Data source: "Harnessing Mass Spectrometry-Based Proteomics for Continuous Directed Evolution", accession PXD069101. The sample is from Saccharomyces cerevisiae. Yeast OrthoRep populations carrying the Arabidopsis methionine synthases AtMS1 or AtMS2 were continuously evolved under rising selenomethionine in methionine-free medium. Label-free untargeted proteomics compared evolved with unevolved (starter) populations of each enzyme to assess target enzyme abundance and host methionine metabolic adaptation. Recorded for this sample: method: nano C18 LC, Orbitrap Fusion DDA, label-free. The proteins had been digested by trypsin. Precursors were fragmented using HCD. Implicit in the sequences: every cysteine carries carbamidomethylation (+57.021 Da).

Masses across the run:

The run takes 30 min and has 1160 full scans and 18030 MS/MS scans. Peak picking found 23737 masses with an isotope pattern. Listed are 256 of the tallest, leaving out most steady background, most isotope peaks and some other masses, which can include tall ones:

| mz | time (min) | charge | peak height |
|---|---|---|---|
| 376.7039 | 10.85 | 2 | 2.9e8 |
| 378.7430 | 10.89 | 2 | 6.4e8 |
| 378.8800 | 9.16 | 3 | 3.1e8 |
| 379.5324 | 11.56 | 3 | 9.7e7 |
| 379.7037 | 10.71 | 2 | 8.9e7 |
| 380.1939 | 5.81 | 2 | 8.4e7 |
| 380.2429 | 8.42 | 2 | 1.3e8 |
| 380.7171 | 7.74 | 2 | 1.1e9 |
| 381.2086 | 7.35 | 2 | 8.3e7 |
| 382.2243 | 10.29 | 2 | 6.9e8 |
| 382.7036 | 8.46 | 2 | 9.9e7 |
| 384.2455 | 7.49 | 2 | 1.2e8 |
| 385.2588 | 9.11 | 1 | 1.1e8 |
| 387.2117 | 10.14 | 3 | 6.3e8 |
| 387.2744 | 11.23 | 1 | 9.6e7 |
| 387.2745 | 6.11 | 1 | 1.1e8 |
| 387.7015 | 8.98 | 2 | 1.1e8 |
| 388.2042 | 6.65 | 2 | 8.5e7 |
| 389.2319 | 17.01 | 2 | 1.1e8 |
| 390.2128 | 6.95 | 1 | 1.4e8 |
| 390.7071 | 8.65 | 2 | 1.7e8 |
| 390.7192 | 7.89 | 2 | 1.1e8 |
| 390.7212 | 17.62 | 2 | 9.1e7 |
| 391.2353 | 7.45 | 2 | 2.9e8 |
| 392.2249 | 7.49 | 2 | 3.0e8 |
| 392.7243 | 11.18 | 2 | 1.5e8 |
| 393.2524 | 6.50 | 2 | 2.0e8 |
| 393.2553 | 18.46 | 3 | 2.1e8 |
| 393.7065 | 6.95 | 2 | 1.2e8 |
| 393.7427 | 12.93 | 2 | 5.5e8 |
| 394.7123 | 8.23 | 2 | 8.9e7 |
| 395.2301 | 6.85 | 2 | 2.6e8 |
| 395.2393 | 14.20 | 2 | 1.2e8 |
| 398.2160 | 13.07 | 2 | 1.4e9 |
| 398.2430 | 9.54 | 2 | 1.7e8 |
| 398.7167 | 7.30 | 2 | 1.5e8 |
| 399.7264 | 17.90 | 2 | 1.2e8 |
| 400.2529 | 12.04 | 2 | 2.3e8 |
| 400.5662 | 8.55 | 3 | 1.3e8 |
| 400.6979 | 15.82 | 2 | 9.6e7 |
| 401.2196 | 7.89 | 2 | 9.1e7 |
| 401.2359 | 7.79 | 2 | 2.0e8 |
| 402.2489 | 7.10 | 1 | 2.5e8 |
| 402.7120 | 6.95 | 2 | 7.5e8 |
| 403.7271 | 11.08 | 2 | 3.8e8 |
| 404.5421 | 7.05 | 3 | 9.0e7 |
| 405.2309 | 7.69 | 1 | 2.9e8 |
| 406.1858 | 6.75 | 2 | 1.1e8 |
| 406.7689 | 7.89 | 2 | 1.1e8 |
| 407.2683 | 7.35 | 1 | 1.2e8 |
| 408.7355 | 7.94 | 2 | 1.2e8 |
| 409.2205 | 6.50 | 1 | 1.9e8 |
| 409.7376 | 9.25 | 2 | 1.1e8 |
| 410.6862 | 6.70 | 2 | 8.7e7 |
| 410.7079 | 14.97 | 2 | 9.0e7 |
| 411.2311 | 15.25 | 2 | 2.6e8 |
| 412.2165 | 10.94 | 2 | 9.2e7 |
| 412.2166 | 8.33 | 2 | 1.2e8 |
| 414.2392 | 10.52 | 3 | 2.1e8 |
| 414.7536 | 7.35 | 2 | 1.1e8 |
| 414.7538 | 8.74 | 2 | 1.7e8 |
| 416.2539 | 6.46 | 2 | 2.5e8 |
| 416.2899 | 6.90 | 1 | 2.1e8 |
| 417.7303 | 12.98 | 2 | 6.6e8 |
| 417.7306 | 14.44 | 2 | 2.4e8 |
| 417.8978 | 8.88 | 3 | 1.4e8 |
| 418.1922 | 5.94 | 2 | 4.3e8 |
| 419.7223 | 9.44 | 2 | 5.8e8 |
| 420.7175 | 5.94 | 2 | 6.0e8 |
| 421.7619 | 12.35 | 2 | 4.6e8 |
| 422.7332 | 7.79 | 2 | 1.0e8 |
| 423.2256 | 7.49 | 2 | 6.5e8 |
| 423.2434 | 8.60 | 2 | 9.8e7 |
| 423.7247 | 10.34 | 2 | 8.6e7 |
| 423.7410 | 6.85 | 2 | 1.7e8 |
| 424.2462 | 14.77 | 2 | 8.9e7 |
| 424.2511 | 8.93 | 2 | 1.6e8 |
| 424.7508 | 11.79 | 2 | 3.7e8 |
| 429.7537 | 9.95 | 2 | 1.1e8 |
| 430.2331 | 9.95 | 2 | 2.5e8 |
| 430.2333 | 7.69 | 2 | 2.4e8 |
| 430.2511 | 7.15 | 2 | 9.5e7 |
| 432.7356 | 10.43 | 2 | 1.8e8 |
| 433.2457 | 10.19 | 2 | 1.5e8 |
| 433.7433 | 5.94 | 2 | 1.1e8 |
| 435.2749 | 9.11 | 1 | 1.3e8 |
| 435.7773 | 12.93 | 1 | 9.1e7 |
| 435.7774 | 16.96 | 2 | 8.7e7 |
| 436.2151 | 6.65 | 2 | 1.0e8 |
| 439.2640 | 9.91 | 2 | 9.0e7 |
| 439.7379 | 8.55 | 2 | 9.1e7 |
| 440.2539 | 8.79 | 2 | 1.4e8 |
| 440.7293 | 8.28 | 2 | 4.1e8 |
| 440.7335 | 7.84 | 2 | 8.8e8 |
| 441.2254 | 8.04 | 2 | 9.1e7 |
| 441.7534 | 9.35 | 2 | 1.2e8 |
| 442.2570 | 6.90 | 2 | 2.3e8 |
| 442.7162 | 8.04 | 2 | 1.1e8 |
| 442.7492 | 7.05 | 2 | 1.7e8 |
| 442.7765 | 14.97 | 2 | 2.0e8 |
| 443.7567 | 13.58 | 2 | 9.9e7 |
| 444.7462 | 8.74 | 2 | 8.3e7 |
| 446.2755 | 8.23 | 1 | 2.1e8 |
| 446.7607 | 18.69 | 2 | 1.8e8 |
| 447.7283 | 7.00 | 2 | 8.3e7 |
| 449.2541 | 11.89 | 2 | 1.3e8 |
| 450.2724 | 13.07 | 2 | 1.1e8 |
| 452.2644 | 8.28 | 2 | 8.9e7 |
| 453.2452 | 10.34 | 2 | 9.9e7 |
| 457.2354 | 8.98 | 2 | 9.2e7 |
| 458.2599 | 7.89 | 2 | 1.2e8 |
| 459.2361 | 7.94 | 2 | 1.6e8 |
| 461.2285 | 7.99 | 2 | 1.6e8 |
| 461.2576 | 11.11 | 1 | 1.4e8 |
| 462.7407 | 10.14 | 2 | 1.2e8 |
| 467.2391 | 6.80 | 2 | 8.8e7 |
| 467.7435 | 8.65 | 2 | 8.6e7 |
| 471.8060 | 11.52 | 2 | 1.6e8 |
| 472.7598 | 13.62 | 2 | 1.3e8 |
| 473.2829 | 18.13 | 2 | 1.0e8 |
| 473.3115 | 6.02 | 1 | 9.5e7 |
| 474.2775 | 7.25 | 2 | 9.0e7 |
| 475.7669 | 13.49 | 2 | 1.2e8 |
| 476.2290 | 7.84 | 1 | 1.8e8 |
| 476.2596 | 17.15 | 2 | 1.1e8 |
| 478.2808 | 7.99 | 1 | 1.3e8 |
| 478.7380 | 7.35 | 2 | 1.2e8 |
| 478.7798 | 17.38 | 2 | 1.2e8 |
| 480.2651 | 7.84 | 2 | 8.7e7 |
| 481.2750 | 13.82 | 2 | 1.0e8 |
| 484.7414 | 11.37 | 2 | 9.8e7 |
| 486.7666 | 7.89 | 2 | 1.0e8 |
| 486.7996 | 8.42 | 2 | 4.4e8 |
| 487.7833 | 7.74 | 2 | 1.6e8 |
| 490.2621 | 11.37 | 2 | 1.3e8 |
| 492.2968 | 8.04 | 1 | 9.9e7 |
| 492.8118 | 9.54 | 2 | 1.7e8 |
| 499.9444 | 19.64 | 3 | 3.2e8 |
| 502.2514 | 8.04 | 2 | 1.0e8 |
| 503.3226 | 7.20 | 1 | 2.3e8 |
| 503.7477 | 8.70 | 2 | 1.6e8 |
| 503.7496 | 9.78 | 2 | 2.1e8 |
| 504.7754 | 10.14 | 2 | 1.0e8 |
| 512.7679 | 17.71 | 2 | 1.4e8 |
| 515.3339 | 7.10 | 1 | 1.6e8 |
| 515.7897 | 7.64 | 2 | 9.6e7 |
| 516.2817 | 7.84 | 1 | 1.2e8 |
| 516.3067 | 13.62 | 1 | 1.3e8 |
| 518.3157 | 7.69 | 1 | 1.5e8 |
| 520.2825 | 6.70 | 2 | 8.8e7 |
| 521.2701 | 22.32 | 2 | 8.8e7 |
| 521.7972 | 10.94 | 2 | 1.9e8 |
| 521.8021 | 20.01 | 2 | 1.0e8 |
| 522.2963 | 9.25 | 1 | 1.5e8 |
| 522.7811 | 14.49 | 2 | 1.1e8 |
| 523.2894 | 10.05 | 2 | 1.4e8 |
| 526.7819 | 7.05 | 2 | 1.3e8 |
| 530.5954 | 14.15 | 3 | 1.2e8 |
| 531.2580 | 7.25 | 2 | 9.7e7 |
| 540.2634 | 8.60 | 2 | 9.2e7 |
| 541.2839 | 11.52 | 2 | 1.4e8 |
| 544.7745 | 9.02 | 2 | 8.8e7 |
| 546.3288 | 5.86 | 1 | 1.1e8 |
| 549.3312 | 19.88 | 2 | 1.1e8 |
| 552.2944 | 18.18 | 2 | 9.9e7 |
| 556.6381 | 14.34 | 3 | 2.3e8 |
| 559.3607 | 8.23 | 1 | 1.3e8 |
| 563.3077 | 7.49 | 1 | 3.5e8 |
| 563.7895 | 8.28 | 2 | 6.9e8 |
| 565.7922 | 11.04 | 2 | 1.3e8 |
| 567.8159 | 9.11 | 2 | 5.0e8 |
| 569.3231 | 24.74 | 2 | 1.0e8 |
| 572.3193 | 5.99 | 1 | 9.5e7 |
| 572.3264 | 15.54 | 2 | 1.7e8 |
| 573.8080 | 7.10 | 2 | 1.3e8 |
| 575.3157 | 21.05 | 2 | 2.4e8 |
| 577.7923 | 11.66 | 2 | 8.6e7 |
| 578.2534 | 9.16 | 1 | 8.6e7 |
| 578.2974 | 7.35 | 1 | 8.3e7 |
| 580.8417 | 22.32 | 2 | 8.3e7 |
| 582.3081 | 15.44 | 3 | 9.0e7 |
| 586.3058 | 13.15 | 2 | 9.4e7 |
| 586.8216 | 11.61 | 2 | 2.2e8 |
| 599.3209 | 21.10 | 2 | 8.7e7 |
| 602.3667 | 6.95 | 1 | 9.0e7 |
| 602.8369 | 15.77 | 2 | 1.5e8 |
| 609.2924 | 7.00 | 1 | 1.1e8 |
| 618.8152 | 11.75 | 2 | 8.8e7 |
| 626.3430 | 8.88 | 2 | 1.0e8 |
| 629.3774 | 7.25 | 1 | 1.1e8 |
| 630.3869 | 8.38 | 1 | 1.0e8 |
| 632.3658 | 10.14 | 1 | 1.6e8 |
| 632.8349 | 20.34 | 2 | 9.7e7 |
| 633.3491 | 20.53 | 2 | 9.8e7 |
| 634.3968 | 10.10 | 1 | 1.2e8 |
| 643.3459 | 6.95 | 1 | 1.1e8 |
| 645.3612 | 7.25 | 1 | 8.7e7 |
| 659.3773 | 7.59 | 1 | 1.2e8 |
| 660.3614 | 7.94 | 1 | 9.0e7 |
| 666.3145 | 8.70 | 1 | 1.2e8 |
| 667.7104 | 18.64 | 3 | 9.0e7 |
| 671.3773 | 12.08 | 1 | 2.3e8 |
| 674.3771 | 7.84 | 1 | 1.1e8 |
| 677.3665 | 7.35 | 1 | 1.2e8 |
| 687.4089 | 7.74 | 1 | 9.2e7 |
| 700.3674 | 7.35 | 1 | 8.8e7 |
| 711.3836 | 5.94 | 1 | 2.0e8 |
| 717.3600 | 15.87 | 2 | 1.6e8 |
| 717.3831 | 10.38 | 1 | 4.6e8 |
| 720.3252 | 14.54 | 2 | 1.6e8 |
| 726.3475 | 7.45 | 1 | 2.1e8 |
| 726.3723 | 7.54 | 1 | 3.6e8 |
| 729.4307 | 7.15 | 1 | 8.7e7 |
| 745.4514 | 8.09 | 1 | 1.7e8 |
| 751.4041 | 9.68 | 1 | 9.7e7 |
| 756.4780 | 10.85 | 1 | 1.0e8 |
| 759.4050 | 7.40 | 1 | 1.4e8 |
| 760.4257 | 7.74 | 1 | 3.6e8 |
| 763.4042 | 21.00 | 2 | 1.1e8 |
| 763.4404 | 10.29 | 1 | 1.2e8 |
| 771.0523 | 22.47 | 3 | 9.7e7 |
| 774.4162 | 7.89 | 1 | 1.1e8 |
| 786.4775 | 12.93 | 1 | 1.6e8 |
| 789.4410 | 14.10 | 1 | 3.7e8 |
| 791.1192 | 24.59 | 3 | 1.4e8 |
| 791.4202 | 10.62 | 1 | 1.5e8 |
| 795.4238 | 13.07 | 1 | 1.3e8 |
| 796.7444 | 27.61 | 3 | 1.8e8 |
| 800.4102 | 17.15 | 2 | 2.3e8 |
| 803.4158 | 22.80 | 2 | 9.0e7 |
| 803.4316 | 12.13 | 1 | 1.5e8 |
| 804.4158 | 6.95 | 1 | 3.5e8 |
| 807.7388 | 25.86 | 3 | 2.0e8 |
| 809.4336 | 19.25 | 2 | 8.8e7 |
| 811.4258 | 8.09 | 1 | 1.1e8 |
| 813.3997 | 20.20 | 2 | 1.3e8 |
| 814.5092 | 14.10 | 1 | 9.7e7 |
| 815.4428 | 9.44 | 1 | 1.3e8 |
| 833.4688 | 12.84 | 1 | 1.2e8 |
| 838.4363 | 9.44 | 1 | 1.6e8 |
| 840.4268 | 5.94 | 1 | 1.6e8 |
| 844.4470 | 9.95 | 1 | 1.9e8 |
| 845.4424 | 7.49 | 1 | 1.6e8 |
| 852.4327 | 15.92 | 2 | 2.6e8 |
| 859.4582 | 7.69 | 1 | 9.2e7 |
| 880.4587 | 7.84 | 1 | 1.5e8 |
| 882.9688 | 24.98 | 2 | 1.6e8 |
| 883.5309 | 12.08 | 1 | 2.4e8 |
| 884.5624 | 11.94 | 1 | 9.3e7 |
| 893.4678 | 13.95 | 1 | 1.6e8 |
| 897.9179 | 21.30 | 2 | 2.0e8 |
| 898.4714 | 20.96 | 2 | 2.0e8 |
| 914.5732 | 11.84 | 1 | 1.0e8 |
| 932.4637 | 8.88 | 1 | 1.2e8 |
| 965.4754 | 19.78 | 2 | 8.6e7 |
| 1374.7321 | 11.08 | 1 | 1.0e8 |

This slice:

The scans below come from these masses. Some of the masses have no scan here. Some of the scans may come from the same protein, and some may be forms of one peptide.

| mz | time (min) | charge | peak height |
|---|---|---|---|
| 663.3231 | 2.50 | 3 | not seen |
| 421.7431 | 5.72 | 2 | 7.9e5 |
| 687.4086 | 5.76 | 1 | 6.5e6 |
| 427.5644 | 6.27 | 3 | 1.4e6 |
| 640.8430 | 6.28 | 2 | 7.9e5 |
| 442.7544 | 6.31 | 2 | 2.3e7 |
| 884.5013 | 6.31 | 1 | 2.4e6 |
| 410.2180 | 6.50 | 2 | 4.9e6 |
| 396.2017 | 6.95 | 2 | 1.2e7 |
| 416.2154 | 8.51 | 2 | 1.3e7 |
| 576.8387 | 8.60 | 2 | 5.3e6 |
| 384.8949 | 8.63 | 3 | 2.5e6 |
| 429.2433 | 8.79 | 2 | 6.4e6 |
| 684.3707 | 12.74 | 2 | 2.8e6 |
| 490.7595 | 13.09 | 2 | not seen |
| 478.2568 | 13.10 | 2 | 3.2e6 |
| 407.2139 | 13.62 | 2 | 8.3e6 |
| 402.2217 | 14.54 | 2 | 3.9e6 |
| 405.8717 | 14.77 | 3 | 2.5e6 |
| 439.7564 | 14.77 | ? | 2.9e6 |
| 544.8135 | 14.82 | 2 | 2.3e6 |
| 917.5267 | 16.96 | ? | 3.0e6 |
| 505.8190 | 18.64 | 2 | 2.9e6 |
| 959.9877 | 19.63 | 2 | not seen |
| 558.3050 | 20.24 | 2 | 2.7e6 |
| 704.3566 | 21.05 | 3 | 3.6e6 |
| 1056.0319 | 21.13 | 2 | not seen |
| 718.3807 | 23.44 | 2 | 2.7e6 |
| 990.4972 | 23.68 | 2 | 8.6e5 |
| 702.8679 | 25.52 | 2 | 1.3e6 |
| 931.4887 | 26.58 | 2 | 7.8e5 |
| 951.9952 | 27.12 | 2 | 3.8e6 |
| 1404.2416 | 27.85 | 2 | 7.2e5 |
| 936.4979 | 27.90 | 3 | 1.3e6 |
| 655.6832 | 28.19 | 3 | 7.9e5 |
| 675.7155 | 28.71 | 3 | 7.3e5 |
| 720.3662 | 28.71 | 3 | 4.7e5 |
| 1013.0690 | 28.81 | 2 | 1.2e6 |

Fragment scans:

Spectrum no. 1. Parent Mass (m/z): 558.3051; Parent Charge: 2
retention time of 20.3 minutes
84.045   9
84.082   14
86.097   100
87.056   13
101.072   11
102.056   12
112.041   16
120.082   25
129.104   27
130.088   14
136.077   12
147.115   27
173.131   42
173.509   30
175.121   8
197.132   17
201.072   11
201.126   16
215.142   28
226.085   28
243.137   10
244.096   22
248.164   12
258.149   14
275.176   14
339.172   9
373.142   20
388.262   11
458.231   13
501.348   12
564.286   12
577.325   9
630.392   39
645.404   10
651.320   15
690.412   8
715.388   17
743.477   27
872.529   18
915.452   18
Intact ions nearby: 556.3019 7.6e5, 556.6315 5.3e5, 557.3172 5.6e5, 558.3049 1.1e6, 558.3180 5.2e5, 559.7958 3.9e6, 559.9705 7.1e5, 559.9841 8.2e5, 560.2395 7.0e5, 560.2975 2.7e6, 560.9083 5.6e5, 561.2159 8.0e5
What each peak is:
imm. L/I 86.10
y5 630.39
int EI-CO 215.14
b2-H2O 226.09
y6 743.48
y1 147.12
y1-H2O 129.10
b2 244.10
b3 373.14
y7 872.53
imm. K-NH3 84.08
y2 275.18
y1-NH3 130.09
y2-NH3 258.15
imm. N 87.06
y4 501.35
a1 102.06
y3 388.26
imm. Q 101.07
int EI 243.14
imm. E-H2O 84.05
ID: [+42.0106]-SNEIELLQK
Confidence: 99%
From: Uncharacterized protein MRP8 (MRP8, P35719)

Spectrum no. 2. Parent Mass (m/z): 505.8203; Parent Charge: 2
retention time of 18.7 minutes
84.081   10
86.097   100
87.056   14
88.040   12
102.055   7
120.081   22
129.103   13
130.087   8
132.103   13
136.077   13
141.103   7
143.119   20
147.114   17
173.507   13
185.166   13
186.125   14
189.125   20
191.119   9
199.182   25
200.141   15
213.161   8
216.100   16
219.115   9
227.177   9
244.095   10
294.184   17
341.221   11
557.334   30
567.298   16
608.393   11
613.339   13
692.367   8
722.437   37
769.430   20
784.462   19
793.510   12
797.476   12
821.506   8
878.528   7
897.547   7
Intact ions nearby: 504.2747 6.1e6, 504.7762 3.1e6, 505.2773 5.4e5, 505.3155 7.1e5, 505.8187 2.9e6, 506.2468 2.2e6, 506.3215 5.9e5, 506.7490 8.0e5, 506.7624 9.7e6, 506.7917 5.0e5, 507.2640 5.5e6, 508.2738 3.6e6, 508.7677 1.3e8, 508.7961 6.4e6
What each peak is:
imm. L/I 86.10
y5 557.33
a2 199.18
y7 784.46
y1 147.11
imm. N 87.06
y1-H2O 129.10
b3 341.22
imm. K-NH3 84.08
b2 227.18
y1-NH3 130.09
imm. E 102.06
y8 897.55
ID: ILNIPLAEK
Confidence: 99%
From: Uncharacterized protein YDR391C (YDR391C, Q04170)

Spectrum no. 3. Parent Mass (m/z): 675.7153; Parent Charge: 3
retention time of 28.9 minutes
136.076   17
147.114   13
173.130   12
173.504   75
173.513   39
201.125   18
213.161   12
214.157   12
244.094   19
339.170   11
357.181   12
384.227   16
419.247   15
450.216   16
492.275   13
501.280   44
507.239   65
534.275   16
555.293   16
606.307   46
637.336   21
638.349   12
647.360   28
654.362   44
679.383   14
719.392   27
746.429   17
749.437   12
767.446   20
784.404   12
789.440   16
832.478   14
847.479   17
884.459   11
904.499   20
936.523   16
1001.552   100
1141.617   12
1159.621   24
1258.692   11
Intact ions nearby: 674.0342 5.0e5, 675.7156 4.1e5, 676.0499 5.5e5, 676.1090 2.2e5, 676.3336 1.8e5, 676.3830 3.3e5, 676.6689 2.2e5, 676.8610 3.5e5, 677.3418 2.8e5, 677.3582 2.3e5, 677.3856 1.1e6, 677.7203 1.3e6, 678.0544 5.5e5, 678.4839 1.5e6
What each peak is:
y9 1001.55
y9^2 501.28
b6 654.36
y5 647.36
y11 1159.62
b6-NH3 637.34
y8 904.50
b7 767.45
int TV 201.13
y6 746.43
y7 847.48
y4 534.28
b5 555.29
y3 419.25
y9-H2O^2 492.28
b7-H2O 749.44
int VI 213.16
a2 214.16
y11-H2O 1141.62
int TPGT 357.18
int TV-CO 173.13
b3-NH3 339.17
y12 1258.69
ID: QINAQVIVGTPGTVLDLMR
Confidence: 99%
From: ATP-dependent RNA helicase DBP5 (DBP5, P20449)

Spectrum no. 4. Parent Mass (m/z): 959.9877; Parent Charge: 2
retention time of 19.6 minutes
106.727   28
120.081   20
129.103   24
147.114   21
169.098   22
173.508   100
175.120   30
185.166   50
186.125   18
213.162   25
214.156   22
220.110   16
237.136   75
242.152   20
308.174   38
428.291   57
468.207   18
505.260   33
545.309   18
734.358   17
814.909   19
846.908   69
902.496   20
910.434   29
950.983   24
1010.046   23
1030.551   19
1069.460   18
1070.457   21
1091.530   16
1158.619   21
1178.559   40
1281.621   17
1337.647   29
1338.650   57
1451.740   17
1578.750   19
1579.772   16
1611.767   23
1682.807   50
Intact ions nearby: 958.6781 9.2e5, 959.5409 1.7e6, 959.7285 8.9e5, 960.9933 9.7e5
What each peak is:
y12 1178.56
p-H2O^2 950.98
y1-H2O 129.10
a2 214.16
y1 147.11
b2 242.15
y16 1578.75
y2-H2O 186.13
y11 1091.53
ID: QLVGETISDANMNTLAGGK
Confidence: 90%
From: Glycogen [starch] synthase isoform 1 (GSY1, P23337)

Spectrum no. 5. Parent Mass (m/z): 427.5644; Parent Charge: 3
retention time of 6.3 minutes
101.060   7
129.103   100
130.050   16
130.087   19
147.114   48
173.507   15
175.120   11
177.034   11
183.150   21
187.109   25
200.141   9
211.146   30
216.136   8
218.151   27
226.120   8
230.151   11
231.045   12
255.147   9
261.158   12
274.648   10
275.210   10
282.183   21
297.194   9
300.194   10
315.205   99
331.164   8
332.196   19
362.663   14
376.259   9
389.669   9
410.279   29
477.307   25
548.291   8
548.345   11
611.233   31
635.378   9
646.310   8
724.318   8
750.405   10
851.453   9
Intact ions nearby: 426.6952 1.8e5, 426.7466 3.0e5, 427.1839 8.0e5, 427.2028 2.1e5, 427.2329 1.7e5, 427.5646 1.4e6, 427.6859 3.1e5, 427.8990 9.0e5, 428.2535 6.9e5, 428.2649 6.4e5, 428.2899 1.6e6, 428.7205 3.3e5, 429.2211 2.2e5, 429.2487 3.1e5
What each peak is:
y1-H2O 129.10
y1 147.11
y4 477.31
y1-NH3 130.09
y5 548.35
y4-H2O^2 230.15
y7 750.41
y2 275.21
y3 376.26
y6 635.38
y8 851.45
b2 216.14
b6 646.31
b3 331.16
ID: SKDVTDSATTKK
Confidence: 99%
From: Suppressor protein STM1 (STM1, P39015)

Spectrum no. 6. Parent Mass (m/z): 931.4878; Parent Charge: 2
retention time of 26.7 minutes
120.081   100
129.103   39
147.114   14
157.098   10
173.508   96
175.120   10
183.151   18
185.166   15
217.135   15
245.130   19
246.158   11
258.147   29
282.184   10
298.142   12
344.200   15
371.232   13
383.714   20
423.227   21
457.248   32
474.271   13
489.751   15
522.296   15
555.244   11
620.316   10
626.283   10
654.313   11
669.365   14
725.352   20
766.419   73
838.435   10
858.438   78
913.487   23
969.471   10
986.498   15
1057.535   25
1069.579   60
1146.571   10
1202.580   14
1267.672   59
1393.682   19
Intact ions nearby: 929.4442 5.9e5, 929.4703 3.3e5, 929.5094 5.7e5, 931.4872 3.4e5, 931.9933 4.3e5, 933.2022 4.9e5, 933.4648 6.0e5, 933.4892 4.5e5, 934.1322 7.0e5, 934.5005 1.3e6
What each peak is:
imm. F 120.08
y11 1146.57
y1 175.12
ID: GDAVLFLGSLYHAASANR
Confidence: 60%
Other contenders: none of these [40%]
From: Uncharacterized protein YJR154W (YJR154W, P47181), if the peptide is right

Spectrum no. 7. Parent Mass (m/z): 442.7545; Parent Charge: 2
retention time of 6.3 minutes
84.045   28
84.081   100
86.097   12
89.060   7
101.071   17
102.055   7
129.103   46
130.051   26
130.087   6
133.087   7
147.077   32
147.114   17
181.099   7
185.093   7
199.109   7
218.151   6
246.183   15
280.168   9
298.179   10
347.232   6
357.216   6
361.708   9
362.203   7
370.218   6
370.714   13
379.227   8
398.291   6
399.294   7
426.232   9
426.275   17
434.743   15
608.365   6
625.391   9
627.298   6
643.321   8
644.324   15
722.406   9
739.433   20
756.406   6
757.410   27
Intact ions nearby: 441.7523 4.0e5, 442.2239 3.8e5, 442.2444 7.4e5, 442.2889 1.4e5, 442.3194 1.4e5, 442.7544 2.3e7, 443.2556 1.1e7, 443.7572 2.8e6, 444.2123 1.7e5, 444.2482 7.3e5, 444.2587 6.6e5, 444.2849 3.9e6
What each peak is:
imm. K-NH3 84.08
y1 147.08
imm. E-H2O 84.05
y1-NH3 130.05
imm. Q 101.07
imm. L/I 86.10
y5 643.32
imm. E 102.06
y6 756.41
b3 398.29
ID: KLRPENQ
Confidence: 99%
From: Ketol-acid reductoisomerase, mitochondrial (ILV5, P06168)

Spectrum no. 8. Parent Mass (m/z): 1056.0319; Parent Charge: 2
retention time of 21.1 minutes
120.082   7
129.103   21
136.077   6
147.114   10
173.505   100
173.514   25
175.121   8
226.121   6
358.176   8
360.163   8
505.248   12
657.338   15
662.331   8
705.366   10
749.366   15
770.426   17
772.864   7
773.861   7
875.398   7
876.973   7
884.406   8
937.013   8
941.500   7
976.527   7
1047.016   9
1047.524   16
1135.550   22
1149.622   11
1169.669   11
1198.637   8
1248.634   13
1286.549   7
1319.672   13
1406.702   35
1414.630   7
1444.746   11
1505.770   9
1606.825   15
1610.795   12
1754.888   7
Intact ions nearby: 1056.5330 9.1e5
What each peak is:
y12 1406.70
y9 1135.55
y6 770.43
p-NH3^2 1047.52
y5 657.34
y14 1606.83
y11 1319.67
y10 1248.63
b4 505.25
b6 705.37
y13 1505.77
b3 358.18
y1 175.12
y16^2 941.50
imm. F 120.08
b9 976.53
imm. Y 136.08
int PQ 226.12
ID: NDKFTVSAIYSDLPQQER
Confidence: 99%
From: ATP-dependent RNA helicase eIF4A (TIF1, P10081)

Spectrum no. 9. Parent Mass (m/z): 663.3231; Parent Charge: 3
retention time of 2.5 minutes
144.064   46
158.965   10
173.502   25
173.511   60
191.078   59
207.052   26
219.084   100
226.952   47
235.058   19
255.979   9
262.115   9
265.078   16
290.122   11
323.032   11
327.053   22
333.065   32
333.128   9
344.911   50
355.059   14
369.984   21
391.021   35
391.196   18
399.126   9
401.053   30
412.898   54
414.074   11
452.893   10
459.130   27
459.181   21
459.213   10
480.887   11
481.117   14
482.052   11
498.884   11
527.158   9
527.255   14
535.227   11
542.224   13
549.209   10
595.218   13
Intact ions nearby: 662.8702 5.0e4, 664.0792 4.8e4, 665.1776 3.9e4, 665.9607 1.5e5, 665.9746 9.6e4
What each peak is: none
ID: no peptide assigned

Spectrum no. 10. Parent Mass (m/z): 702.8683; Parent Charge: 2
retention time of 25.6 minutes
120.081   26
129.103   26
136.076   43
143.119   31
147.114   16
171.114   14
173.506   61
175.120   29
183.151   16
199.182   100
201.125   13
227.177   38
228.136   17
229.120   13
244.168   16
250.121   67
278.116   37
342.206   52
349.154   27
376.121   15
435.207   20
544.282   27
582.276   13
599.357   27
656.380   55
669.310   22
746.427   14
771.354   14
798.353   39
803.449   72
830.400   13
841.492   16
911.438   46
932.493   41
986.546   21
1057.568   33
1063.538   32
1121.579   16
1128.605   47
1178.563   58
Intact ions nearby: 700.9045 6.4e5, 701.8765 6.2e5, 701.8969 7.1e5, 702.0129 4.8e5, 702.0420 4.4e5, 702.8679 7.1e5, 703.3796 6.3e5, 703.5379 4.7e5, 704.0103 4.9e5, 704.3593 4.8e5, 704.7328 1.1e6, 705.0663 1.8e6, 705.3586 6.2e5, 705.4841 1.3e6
What each peak is:
a2 199.18
y7 803.45
y10 1178.56
y6 656.38
b3 342.21
y8 932.49
b2 227.18
y9 1063.54
y1 175.12
y5 599.36
imm. F 120.08
int DME 376.12
int LD-CO 201.13
int LD 229.12
ID: LLDMEFGPVLDR
Confidence: 99%
From: ATP-dependent rRNA helicase RRP3 (RRP3, P38712)

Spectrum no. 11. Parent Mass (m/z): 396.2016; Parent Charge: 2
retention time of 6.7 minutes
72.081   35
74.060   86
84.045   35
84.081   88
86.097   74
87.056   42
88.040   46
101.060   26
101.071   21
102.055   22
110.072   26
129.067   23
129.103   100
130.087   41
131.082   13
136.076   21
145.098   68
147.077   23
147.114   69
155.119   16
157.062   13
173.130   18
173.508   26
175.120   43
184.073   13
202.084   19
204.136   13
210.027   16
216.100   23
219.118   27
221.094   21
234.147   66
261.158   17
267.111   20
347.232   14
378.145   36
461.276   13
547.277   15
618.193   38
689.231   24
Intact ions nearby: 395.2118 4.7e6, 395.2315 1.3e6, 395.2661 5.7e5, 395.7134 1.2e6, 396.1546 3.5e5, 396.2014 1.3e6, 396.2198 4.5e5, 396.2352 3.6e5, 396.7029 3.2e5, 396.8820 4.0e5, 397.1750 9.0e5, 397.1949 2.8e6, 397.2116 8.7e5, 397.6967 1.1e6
What each peak is:
y1-H2O 129.10
imm. K-NH3 84.08
imm. L/I 86.10
y1 147.11
a1 87.06
y1-NH3 130.09
imm. E-H2O 84.05
a2 216.10
imm. E 102.06
y3 347.23
y4 461.28
ID: NESNSLK
Confidence: 70%
Other contenders: DQNSLSK [20%]
The evidence is split between these peptides.
From: DNA damage checkpoint protein 1 (DDC1, Q08949), if the peptide is right

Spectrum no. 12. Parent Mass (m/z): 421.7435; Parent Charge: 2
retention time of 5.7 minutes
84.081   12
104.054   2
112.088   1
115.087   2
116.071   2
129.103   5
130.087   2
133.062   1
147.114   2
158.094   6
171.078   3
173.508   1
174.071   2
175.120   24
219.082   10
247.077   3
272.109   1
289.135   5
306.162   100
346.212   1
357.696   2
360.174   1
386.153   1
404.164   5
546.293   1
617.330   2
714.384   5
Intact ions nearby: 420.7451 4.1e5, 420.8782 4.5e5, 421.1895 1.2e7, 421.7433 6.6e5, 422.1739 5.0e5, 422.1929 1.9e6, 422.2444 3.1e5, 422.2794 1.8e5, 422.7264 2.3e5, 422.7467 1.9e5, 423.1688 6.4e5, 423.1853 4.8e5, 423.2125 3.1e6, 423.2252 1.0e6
What each peak is:
imm. K-NH3 84.08
y1-H2O 129.10
y8 714.38
y1 147.11
y8^2 357.70
y7 617.33
y1-NH3 130.09
y6 546.29
y4 346.21
ID: KPAAEGAAK
Confidence: 90%
From: Translation machinery-associated protein 22 (TMA22, P47089)

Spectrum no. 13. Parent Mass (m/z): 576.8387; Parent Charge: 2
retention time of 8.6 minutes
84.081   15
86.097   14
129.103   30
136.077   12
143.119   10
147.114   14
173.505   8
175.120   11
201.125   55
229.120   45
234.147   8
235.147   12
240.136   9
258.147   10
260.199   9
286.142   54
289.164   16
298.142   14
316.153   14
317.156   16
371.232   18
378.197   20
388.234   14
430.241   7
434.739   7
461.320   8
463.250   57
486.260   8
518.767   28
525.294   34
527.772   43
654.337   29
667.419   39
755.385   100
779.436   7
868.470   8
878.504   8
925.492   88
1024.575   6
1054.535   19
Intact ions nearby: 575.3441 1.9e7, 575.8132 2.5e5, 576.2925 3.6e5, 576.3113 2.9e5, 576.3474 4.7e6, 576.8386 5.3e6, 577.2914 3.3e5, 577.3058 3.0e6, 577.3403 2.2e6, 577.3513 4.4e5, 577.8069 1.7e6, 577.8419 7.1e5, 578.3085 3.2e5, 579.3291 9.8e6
What each peak is:
y6 667.42
y1-H2O 129.10
imm. K-NH3 84.08
y1 147.11
b2 258.15
b2-H2O 240.14
b8 878.50
b4 486.26
b7 779.44
y9 1024.58
ID: KEEVPPVVQK
Confidence: 90%
From: Vesicle-associated membrane protein-associated protein SCS2 (SCS2, P40075)
Probably mixed in: VEGITEHVNR (2+), giving y1 175.12, b2 229.12, b3 286.14, y2 289.16, y3 388.23, y4 525.29, y5 654.34, y6 755.39, y7 868.47, y8 925.49, y9 1054.54

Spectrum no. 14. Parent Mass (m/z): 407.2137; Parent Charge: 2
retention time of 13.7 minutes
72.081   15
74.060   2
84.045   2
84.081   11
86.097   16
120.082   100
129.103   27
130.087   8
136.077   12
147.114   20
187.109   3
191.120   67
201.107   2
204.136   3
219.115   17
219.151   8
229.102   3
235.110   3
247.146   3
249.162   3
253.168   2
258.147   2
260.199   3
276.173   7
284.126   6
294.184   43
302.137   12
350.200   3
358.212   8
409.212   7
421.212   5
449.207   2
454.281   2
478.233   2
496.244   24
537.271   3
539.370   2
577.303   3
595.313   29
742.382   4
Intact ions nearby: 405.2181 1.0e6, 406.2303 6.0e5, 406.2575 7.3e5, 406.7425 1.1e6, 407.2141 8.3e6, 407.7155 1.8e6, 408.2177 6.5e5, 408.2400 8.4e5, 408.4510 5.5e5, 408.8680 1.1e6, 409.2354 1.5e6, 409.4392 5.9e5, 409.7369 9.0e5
What each peak is:
imm. F 120.08
a2 191.12
y2 294.18
y5 595.31
y1-H2O 129.10
y4 496.24
y1 147.11
b2 219.12
imm. V 72.08
int VSD 302.14
imm. K-NH3 84.08
y1-NH3 130.09
int FV-CO 219.15
y3 409.21
y2-H2O 276.17
int VSD-H2O 284.13
y6 742.38
int VS 187.11
int FV 247.15
y5-H2O 577.30
int FVSD 449.21
y4-H2O 478.23
ID: AFVSDFK
Confidence: 99%
From: V-type proton ATPase subunit C (VMA5, P31412)

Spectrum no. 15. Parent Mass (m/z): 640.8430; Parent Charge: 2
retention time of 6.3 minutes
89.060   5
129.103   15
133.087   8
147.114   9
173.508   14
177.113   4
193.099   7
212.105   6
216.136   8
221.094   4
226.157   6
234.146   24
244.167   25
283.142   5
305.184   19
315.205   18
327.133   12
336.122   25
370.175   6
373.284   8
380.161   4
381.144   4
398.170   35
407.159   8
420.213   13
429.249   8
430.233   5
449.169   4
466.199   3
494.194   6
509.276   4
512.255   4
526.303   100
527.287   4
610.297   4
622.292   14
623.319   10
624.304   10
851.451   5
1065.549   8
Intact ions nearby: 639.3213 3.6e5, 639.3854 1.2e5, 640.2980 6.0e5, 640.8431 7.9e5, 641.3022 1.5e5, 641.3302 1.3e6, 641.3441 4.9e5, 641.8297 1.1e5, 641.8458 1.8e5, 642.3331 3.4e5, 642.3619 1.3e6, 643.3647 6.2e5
Same neutral mass as scan 5, at another charge and at about the same time. Recurring here: scan 5's b2, y1 and y8.
What each peak is:
y1-H2O 129.10
y1 147.11
y10 1065.55
b2 216.14
y8 851.45
b4 430.23
ID: SKDVTDSATTKK
Confidence: 90%
From: Suppressor protein STM1 (STM1, P39015)

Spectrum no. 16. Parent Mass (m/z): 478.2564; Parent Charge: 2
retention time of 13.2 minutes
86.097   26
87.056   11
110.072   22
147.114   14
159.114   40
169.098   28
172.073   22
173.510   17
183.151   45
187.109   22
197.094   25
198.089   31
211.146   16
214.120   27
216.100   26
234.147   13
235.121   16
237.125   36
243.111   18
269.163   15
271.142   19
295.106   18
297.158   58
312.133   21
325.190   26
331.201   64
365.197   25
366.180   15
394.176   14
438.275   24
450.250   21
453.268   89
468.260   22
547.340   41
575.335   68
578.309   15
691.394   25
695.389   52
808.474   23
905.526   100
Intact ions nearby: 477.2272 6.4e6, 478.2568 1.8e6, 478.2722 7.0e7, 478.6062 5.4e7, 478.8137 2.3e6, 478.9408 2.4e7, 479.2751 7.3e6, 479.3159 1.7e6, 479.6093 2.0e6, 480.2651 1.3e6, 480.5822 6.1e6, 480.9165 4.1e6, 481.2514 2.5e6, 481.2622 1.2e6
What each peak is:
a2 237.13
imm. L/I 86.10
y5 691.39
y3 450.25
y4 578.31
ID: TYIQQFR
Confidence: 90%
From: Actin-related protein 2/3 complex subunit 3 (ARC18, Q05933)

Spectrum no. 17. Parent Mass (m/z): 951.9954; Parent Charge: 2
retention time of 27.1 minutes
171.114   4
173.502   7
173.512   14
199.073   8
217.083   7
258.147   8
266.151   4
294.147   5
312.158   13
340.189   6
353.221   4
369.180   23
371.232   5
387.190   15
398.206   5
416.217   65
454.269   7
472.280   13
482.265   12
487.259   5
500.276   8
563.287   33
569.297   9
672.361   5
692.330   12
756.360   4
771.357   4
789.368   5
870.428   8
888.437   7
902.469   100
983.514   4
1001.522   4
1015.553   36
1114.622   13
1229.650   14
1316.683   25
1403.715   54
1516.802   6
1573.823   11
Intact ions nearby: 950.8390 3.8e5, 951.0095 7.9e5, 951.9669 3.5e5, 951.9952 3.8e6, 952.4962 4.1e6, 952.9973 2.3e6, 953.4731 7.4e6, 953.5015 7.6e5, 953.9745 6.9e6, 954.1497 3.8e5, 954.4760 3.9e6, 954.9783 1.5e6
What each peak is:
y8 902.47
y4 416.22
y13 1403.72
y9 1015.55
y5 563.29
y12 1316.68
b4-H2O 369.18
b4 387.19
y11 1229.65
y10 1114.62
a5 472.28
b3-H2O 312.16
b5-H2O 482.27
y6 692.33
y15 1573.82
b6-H2O 569.30
b2-H2O 199.07
b5 500.28
b9-H2O 870.43
int SLG 258.15
b2 217.08
b9 888.44
y14 1516.80
int PLE 340.19
int PLEF 487.26
b8 789.37
y4-H2O 398.21
int SLGL 371.23
b10 1001.52
b10-H2O 983.51
b8-H2O 771.36
int LG 171.11
ID: ESLGLSSDVLPLEFPGDK
Confidence: 99%
From: Rho GDP-dissociation inhibitor (RDI1, Q12434)

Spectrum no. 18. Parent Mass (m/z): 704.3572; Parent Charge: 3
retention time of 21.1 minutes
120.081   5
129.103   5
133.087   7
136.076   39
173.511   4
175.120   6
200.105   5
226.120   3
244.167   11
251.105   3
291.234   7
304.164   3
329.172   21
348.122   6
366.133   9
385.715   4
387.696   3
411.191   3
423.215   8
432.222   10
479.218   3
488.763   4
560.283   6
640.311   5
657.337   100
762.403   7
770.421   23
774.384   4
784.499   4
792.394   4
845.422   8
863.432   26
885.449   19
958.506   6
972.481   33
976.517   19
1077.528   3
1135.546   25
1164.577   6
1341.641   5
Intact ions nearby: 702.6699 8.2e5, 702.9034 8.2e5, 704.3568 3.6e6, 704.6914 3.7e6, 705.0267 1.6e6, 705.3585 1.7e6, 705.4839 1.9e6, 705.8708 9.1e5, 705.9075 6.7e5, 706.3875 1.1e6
Same neutral mass as scan 8, at another charge and at about the same time. Recurring here: scan 8's b9, y1, y5, y6 and y9.
What each peak is:
y5 657.34
imm. Y 136.08
y8 972.48
b8 863.43
y9 1135.55
y6 770.42
y5^2 329.17
y7 885.45
b9 976.52
y3 432.22
int YSD 366.13
b8-H2O 845.42
b8-H2O^2 423.22
y4 560.28
y1 175.12
b9-H2O 958.51
int YSD-H2O 348.12
b12 1341.64
y5-NH3 640.31
imm. F 120.08
b9^2 488.76
b7-H2O 774.38
b7 792.39
y6^2 385.72
b7-H2O^2 387.70
int YS 251.11
int PQ 226.12
int IYSD 479.22
y2 304.16
ID: NDKFTVSAIYSDLPQQER
Confidence: 99%
From: ATP-dependent RNA helicase eIF4A (TIF1, P10081)

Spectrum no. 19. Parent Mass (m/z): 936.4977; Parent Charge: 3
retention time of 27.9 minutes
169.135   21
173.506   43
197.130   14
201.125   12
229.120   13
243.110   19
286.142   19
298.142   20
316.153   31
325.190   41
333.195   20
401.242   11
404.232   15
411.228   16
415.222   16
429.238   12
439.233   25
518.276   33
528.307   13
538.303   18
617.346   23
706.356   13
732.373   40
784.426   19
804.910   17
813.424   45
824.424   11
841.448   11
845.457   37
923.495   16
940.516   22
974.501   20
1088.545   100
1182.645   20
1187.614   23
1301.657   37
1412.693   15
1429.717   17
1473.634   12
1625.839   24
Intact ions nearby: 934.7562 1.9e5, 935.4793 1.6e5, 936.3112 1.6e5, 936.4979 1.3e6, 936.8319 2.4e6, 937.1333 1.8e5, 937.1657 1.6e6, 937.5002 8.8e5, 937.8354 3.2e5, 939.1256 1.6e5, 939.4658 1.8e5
What each peak is:
y9 1088.55
y14^2 813.42
int PVQ 325.19
y6 732.37
y11 1301.66
y7 845.46
y4 518.28
b3 316.15
int PVQN 439.23
y14 1625.84
y10 1187.61
y5 617.35
b10 940.52
int PV-CO 169.14
y2 333.20
b3-H2O 298.14
y8 974.50
b12 1182.65
b8 784.43
int QN 243.11
int PVQNV 538.30
y12 1429.72
y14-NH3^2 804.91
int DSLV 415.22
b4-H2O 411.23
b10-NH3 923.50
y12-NH3 1412.69
y3 404.23
int PV 197.13
b5 528.31
b2 229.12
y12-H2O^2 706.36
a2 201.13
b4 429.24
b9-NH3 824.42
b9 841.45
a4 401.24
ID: IDSLVANAGVLEPVQNVNEIDVNAWK
Confidence: 99%
From: Uncharacterized oxidoreductase YIR035C (YIR035C, P40579)

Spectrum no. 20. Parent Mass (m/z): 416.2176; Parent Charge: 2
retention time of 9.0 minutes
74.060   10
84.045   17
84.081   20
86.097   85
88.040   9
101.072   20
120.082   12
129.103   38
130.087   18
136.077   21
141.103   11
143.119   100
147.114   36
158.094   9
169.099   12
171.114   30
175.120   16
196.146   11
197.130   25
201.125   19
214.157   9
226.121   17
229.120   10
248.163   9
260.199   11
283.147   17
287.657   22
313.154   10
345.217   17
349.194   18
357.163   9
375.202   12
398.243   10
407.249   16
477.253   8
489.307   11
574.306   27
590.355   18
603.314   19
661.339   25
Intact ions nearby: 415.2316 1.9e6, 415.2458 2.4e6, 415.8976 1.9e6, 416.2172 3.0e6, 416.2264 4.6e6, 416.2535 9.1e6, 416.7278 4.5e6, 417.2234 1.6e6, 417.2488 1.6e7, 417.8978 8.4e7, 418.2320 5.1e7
What each peak is:
imm. L/I 86.10
a2 201.13
y5 603.31
imm. E-H2O 84.05
y1 175.12
y3 375.20
b2 229.12
y1-NH3 158.09
imm. D 88.04
ID: VELDAER
Confidence: 85%
Other contenders: none of these [15%]
From: Suppressor protein STM1 (STM1, P39015)

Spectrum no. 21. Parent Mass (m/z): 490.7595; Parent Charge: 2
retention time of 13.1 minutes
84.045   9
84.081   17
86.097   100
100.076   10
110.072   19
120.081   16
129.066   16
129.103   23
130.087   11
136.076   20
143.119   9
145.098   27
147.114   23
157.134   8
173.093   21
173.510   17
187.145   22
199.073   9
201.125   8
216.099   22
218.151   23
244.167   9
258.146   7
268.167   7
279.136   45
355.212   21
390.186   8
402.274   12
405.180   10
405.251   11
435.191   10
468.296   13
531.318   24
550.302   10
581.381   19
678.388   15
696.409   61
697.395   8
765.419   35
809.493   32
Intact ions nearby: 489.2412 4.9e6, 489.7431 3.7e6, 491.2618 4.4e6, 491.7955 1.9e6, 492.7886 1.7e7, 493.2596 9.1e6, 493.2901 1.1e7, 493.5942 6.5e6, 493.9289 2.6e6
What each peak is:
imm. L/I 86.10
y7 765.42
y5 531.32
y1-H2O 129.10
y2 218.15
y1 147.11
b2 216.10
imm. K-NH3 84.08
imm. F 120.08
y6 678.39
y4 402.27
y1-NH3 130.09
int SFEA 435.19
imm. E-H2O 84.05
b2-NH3 199.07
y2-NH3 201.13
ID: TNSFEALAK
Confidence: 99%
From: Peptidyl-prolyl cis-trans isomerase ESS1 (ESS1, P22696)
Probably mixed in: ATIDILHAK (2+), giving b2 173.09, y3 355.21, y4 468.30, y5 581.38, y6 696.41, y7 809.49

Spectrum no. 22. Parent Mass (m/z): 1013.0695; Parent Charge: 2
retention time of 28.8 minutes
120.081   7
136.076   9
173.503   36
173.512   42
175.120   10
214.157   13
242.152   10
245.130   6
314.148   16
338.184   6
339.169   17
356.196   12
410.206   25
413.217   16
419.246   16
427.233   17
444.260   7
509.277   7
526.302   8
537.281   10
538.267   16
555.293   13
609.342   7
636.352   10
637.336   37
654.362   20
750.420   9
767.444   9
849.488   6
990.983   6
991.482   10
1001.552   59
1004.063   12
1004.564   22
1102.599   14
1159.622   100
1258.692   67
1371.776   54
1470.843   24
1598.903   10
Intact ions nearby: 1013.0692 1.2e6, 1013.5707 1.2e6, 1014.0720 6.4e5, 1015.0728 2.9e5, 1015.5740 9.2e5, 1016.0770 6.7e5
Same neutral mass as scan 3, at another charge and at about the same time. The peaks in common include that scan's b5, b6, b7, y3, y9, y11 and y12.
What each peak is:
y11 1159.62
y12 1258.69
y9 1001.55
y13 1371.78
b6-NH3 637.34
b4-NH3 410.21
y14 1470.84
p-NH3^2 1004.56
b6 654.36
b3-NH3 339.17
b4 427.23
y3 419.25
int NAQ 314.15
int NAQV 413.22
b5-NH3 538.27
y10 1102.60
b5 555.29
a2 214.16
b3 356.20
p-H2O^2 1004.06
b2 242.15
b5-H2O 537.28
y15 1598.90
y1 175.12
b6-H2O 636.35
b7-NH3 750.42
b7 767.44
b8-NH3 849.49
b3-H2O 338.18
ID: QINAQVIVGTPGTVLDLMR
Confidence: 99%
From: ATP-dependent RNA helicase DBP5 (DBP5, P20449)

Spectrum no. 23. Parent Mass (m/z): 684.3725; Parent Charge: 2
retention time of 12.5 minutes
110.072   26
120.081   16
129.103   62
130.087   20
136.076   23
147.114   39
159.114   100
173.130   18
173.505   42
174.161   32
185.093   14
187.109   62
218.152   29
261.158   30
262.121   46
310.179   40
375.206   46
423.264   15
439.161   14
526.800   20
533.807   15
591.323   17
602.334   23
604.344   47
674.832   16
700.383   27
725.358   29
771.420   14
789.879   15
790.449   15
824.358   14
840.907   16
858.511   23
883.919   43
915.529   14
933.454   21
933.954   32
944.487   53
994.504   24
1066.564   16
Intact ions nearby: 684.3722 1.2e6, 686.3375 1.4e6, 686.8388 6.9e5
What each peak is:
y1-H2O 129.10
y1 147.11
y2 261.16
imm. H 110.07
b10 994.50
y10^2 526.80
y1-NH3 130.09
a2 173.13
y9 915.53
ID: SLDHSIAQAAINK
Confidence: 90%
From: D-arabinono-1,4-lactone oxidase (ALO1, P54783)

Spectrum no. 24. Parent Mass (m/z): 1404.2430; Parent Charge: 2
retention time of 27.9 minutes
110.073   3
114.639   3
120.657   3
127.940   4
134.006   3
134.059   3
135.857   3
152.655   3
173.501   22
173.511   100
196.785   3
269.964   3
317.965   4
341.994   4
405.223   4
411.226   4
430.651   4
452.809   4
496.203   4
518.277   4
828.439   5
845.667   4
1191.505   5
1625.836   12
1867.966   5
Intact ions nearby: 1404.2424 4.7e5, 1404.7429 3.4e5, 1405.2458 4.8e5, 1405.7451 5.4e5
What each peak is:
y14 1625.84
y16 1867.97
y7-NH3 828.44
y4 518.28
b4-H2O 411.23
ID: IDSLVANAGVLEPVQNVNEIDVNAWK
Confidence: 60%
Other contenders: none of these [40%]
From: Uncharacterized oxidoreductase YIR035C (YIR035C, P40579), if the peptide is right

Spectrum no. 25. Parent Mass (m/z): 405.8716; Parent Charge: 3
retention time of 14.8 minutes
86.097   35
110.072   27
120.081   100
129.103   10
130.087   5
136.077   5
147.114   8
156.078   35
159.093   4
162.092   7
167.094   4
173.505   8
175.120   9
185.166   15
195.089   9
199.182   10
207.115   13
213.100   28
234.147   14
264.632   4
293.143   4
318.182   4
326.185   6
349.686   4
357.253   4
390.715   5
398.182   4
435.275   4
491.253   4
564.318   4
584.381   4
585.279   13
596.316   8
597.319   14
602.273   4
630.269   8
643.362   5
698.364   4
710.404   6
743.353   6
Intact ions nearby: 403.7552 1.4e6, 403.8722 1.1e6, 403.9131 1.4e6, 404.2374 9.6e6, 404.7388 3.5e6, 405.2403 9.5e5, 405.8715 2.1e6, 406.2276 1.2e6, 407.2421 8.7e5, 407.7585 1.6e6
What each peak is:
imm. F 120.08
imm. L/I 86.10
y1 156.08
y2 213.10
imm. H 110.07
a2 207.12
y2-H2O 195.09
b7 630.27
y3 326.19
y7^2 390.72
y6 643.36
int GFL 318.18
y10^2 491.25
a7 602.27
ID: FSGGSHGFLIGH
Confidence: 99%
From: Dihydroxy-acid dehydratase, mitochondrial (ILV3, P39522)

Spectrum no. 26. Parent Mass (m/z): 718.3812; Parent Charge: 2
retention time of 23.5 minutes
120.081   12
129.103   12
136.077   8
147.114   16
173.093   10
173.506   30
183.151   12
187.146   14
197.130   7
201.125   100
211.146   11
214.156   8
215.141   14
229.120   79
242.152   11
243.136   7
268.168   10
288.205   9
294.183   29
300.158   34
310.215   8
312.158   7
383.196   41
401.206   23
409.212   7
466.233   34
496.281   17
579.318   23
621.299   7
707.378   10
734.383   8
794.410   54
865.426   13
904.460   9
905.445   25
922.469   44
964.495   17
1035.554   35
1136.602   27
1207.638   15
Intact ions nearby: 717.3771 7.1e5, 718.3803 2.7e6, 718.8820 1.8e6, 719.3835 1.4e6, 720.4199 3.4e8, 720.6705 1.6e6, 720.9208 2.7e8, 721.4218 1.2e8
What each peak is:
a2 201.13
b2 229.12
y7 794.41
y8 922.47
b4-H2O 383.20
y9 1035.55
b3 300.16
y4 466.23
y2 294.18
y10 1136.60
y8-NH3 905.45
b4 401.21
y5 579.32
b5-H2O 496.28
y1 147.11
y11 1207.64
int TL 215.14
int TL-CO 187.15
y1-H2O 129.10
imm. F 120.08
int LQ 242.15
y6 707.38
int AT 173.09
y8-H2O 904.46
int LQ-CO 214.16
int TL-H2O 197.13
y3 409.21
ID: DLATLQSQIGDFK
Confidence: 99%
From: N-terminal acetyltransferase A complex subunit NAT1 (NAT1, P12945)

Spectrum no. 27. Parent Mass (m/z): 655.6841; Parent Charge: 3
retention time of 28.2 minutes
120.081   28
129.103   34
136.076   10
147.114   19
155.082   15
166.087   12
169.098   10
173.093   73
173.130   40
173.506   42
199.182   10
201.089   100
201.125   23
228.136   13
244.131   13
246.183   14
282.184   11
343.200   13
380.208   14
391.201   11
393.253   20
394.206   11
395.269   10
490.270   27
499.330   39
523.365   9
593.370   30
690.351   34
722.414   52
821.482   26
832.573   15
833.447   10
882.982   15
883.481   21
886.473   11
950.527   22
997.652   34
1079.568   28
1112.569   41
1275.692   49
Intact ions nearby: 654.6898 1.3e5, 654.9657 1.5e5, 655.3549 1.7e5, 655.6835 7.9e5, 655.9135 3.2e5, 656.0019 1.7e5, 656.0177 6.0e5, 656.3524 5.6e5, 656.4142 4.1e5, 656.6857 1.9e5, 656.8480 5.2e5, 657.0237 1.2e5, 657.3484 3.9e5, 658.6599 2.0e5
What each peak is:
b2 201.09
a2 173.09
y6 722.41
y11 1275.69
int SI-CO 173.13
b6 690.35
y1-H2O 129.10
y5 593.37
y9 1079.57
imm. F 120.08
int VDKF 490.27
y7 821.48
int SI 201.13
y8 950.53
y15^2+i 883.48
y3 393.25
y1 147.11
y15^2 882.98
y2 246.18
int DK 244.13
int VDK 343.20
int DKF 391.20
b7^2 394.21
b8 886.47
y14^2 833.45
ID: AEVDKFPVEEVESIFVK
Confidence: 99%
From: Protein PET18 (PET18, P25362)

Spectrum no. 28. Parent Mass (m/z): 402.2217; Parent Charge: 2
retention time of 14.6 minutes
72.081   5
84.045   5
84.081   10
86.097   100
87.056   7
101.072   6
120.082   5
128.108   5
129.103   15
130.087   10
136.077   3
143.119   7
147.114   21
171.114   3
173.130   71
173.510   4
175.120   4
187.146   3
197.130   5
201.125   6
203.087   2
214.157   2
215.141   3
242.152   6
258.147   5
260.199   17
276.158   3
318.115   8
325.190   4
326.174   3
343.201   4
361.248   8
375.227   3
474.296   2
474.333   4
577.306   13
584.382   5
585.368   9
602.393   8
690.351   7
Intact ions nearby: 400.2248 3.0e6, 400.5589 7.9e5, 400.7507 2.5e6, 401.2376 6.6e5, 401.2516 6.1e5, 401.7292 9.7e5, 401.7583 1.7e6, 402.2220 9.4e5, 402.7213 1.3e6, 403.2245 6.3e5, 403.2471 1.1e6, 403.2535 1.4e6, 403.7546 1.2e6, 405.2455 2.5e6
What each peak is:
imm. L/I 86.10
y1 147.11
y2 260.20
y1-H2O 129.10
y1-NH3 130.09
imm. K-NH3 84.08
ID: SPMDIIK
Confidence: 85%
Other contenders: none of these [15%]
From: Altered inheritance of mitochondria protein 9, mitochondrial (AIM9, P40053)

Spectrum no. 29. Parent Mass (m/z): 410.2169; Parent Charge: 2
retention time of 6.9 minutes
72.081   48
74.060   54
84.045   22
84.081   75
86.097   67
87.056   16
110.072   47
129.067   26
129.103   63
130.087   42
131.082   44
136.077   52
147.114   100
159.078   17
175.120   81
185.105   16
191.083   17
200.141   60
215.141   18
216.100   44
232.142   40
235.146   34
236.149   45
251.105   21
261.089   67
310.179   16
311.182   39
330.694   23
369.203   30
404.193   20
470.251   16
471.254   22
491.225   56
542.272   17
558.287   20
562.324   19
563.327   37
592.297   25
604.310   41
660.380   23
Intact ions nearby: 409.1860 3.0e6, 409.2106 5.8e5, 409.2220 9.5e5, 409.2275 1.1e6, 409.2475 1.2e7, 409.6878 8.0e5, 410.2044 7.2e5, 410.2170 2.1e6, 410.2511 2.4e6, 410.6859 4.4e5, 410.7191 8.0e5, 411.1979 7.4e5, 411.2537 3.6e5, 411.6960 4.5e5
What each peak is:
y1 147.11
imm. K-NH3 84.08
imm. L/I 86.10
y1-H2O 129.10
a2 200.14
y1-NH3 130.09
y6 592.30
imm. E-H2O 84.05
a1 87.06
ID: NLAASSEK
Confidence: 90%
From: Vacuolar protein 8 (VAC8, P39968)

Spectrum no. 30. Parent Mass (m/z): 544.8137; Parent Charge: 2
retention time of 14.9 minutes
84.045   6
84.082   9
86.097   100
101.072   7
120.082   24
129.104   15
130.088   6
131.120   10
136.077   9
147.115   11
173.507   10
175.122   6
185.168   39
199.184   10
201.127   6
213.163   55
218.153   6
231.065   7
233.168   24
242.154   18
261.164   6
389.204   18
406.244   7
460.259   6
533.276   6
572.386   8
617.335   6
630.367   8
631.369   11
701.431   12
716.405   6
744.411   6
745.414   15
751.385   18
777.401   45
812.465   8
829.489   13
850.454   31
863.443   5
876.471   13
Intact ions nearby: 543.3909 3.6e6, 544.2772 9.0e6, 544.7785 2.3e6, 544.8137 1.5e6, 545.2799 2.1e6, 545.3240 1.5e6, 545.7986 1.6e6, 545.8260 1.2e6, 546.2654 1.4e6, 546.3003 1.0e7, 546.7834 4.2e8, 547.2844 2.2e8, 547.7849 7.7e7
What each peak is:
imm. L/I 86.10
b2 213.16
y7 777.40
a2 185.17
imm. F 120.08
y7^2 389.20
y1-H2O 129.10
y8 876.47
y1 147.12
imm. K-NH3 84.08
imm. Q 101.07
imm. Q-NH3 84.05
y1-NH3 130.09
y5 533.28
ID: IVVPFNQGSK
Confidence: 70%
Other contenders: none of these [30%]
From: Fatty acid synthase subunit alpha (FAS2, P19097), if the peptide is right

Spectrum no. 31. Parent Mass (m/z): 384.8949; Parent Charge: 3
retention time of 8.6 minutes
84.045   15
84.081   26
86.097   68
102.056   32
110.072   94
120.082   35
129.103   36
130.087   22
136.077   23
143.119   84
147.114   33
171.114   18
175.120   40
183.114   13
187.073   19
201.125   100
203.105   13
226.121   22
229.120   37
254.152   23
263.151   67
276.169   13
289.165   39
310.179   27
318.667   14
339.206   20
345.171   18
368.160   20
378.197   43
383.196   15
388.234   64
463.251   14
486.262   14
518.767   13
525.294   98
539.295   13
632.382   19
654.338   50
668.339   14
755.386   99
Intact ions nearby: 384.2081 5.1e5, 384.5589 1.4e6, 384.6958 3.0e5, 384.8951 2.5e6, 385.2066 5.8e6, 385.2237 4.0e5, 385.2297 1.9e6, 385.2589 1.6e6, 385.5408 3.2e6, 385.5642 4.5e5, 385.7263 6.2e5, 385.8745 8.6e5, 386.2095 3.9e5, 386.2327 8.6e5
What each peak is:
y1-H2O 129.10
y1 147.11
imm. E 102.06
imm. K-NH3 84.08
y1-NH3 130.09
imm. E-H2O 84.05
b4 486.26
ID: KEEVPPVVQK
Confidence: 60%
Other contenders: none of these [40%]
From: Vesicle-associated membrane protein-associated protein SCS2 (SCS2, P40075), if the peptide is right

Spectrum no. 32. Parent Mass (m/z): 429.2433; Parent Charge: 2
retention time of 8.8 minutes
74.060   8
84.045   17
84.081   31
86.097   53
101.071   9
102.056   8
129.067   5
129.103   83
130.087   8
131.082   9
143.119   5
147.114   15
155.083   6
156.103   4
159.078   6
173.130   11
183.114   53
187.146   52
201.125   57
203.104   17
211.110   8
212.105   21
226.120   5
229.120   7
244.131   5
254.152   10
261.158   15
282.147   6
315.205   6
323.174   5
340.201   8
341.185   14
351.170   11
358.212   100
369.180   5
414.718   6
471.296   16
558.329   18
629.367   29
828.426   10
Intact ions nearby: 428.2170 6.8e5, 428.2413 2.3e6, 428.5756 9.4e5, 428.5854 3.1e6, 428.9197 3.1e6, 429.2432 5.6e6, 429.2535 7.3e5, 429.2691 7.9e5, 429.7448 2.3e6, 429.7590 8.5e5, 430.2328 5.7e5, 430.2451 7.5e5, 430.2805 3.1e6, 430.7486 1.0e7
What each peak is:
y3 358.21
y1-H2O 129.10
a2 201.13
imm. L/I 86.10
imm. K-NH3 84.08
y6 629.37
int PN 212.11
y5 558.33
imm. E-H2O 84.05
y4 471.30
y2 261.16
y1 147.11
y3-NH3 341.19
int AS-CO 131.08
b2-H2O 211.11
a1 102.06
y1-NH3 130.09
y3-H2O 340.20
b2 229.12
int AS 159.08
b3-H2O 282.15
b4-H2O 369.18
y2-NH3 244.13
ID: EVASLPNK
Confidence: 99%
From: Fatty acid synthase subunit alpha (FAS2, P19097)

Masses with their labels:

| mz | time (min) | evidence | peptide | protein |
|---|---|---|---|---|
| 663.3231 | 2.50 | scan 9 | no label | - |
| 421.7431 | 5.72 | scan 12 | KPAAEGAAK | TMA22 |
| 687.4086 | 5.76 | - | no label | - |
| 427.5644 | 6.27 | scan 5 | SKDVTDSATTKK | STM1 |
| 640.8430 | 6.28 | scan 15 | SKDVTDSATTKK | STM1 |
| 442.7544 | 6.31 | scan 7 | KLRPENQ | ILV5 |
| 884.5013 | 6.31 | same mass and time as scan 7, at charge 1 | KLRPENQ | ILV5 |
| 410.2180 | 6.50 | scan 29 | NLAASSEK | VAC8 |
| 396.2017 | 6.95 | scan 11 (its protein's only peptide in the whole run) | NESNSLK (uncertain) | DDC1, if the peptide is right (rests on one peptide) |
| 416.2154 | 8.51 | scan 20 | VELDAER | STM1 |
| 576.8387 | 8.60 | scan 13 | KEEVPPVVQK | SCS2 |
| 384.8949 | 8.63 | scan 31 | KEEVPPVVQK (uncertain) | SCS2, if the peptide is right |
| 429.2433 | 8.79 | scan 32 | EVASLPNK | FAS2 |
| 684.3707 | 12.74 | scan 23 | SLDHSIAQAAINK | ALO1 |
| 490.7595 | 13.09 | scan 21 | TNSFEALAK | ESS1 |
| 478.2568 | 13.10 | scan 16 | TYIQQFR | ARC18 |
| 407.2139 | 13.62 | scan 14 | AFVSDFK | VMA5 |
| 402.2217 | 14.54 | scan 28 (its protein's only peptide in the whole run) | SPMDIIK | AIM9 (rests on one peptide) |
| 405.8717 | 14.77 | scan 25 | FSGGSHGFLIGH | ILV3 |
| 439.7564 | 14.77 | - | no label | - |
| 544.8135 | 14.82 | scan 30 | IVVPFNQGSK (uncertain) | FAS2, if the peptide is right |
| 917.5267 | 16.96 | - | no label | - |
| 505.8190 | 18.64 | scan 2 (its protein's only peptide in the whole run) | ILNIPLAEK | YDR391C (rests on one peptide) |
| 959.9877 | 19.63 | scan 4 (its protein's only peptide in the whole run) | QLVGETISDANMNTLAGGK | GSY1 (rests on one peptide) |
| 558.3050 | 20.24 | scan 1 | [+42.0106]-SNEIELLQK | MRP8 |
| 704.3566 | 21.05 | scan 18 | NDKFTVSAIYSDLPQQER | TIF1 |
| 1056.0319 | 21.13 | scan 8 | NDKFTVSAIYSDLPQQER | TIF1 |
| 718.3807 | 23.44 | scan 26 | DLATLQSQIGDFK | NAT1 |
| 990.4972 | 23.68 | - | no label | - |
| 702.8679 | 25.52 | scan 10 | LLDMEFGPVLDR | RRP3 |
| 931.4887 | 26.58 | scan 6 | GDAVLFLGSLYHAASANR (uncertain) | YJR154W, if the peptide is right |
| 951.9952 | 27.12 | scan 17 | ESLGLSSDVLPLEFPGDK | RDI1 |
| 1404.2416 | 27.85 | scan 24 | IDSLVANAGVLEPVQNVNEIDVNAWK (uncertain) | YIR035C, if the peptide is right |
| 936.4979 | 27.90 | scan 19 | IDSLVANAGVLEPVQNVNEIDVNAWK | YIR035C |
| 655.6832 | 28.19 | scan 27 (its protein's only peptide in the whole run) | AEVDKFPVEEVESIFVK | PET18 (rests on one peptide) |
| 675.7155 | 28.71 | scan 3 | QINAQVIVGTPGTVLDLMR | DBP5 |
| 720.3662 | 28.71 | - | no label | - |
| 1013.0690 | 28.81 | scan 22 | QINAQVIVGTPGTVLDLMR | DBP5 |

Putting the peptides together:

- Scans 5, 15 and 20: 2 peptides of Suppressor protein STM1 (STM1, P39015). These scans cover residues 73-84 and 172-178 of its 273 residues.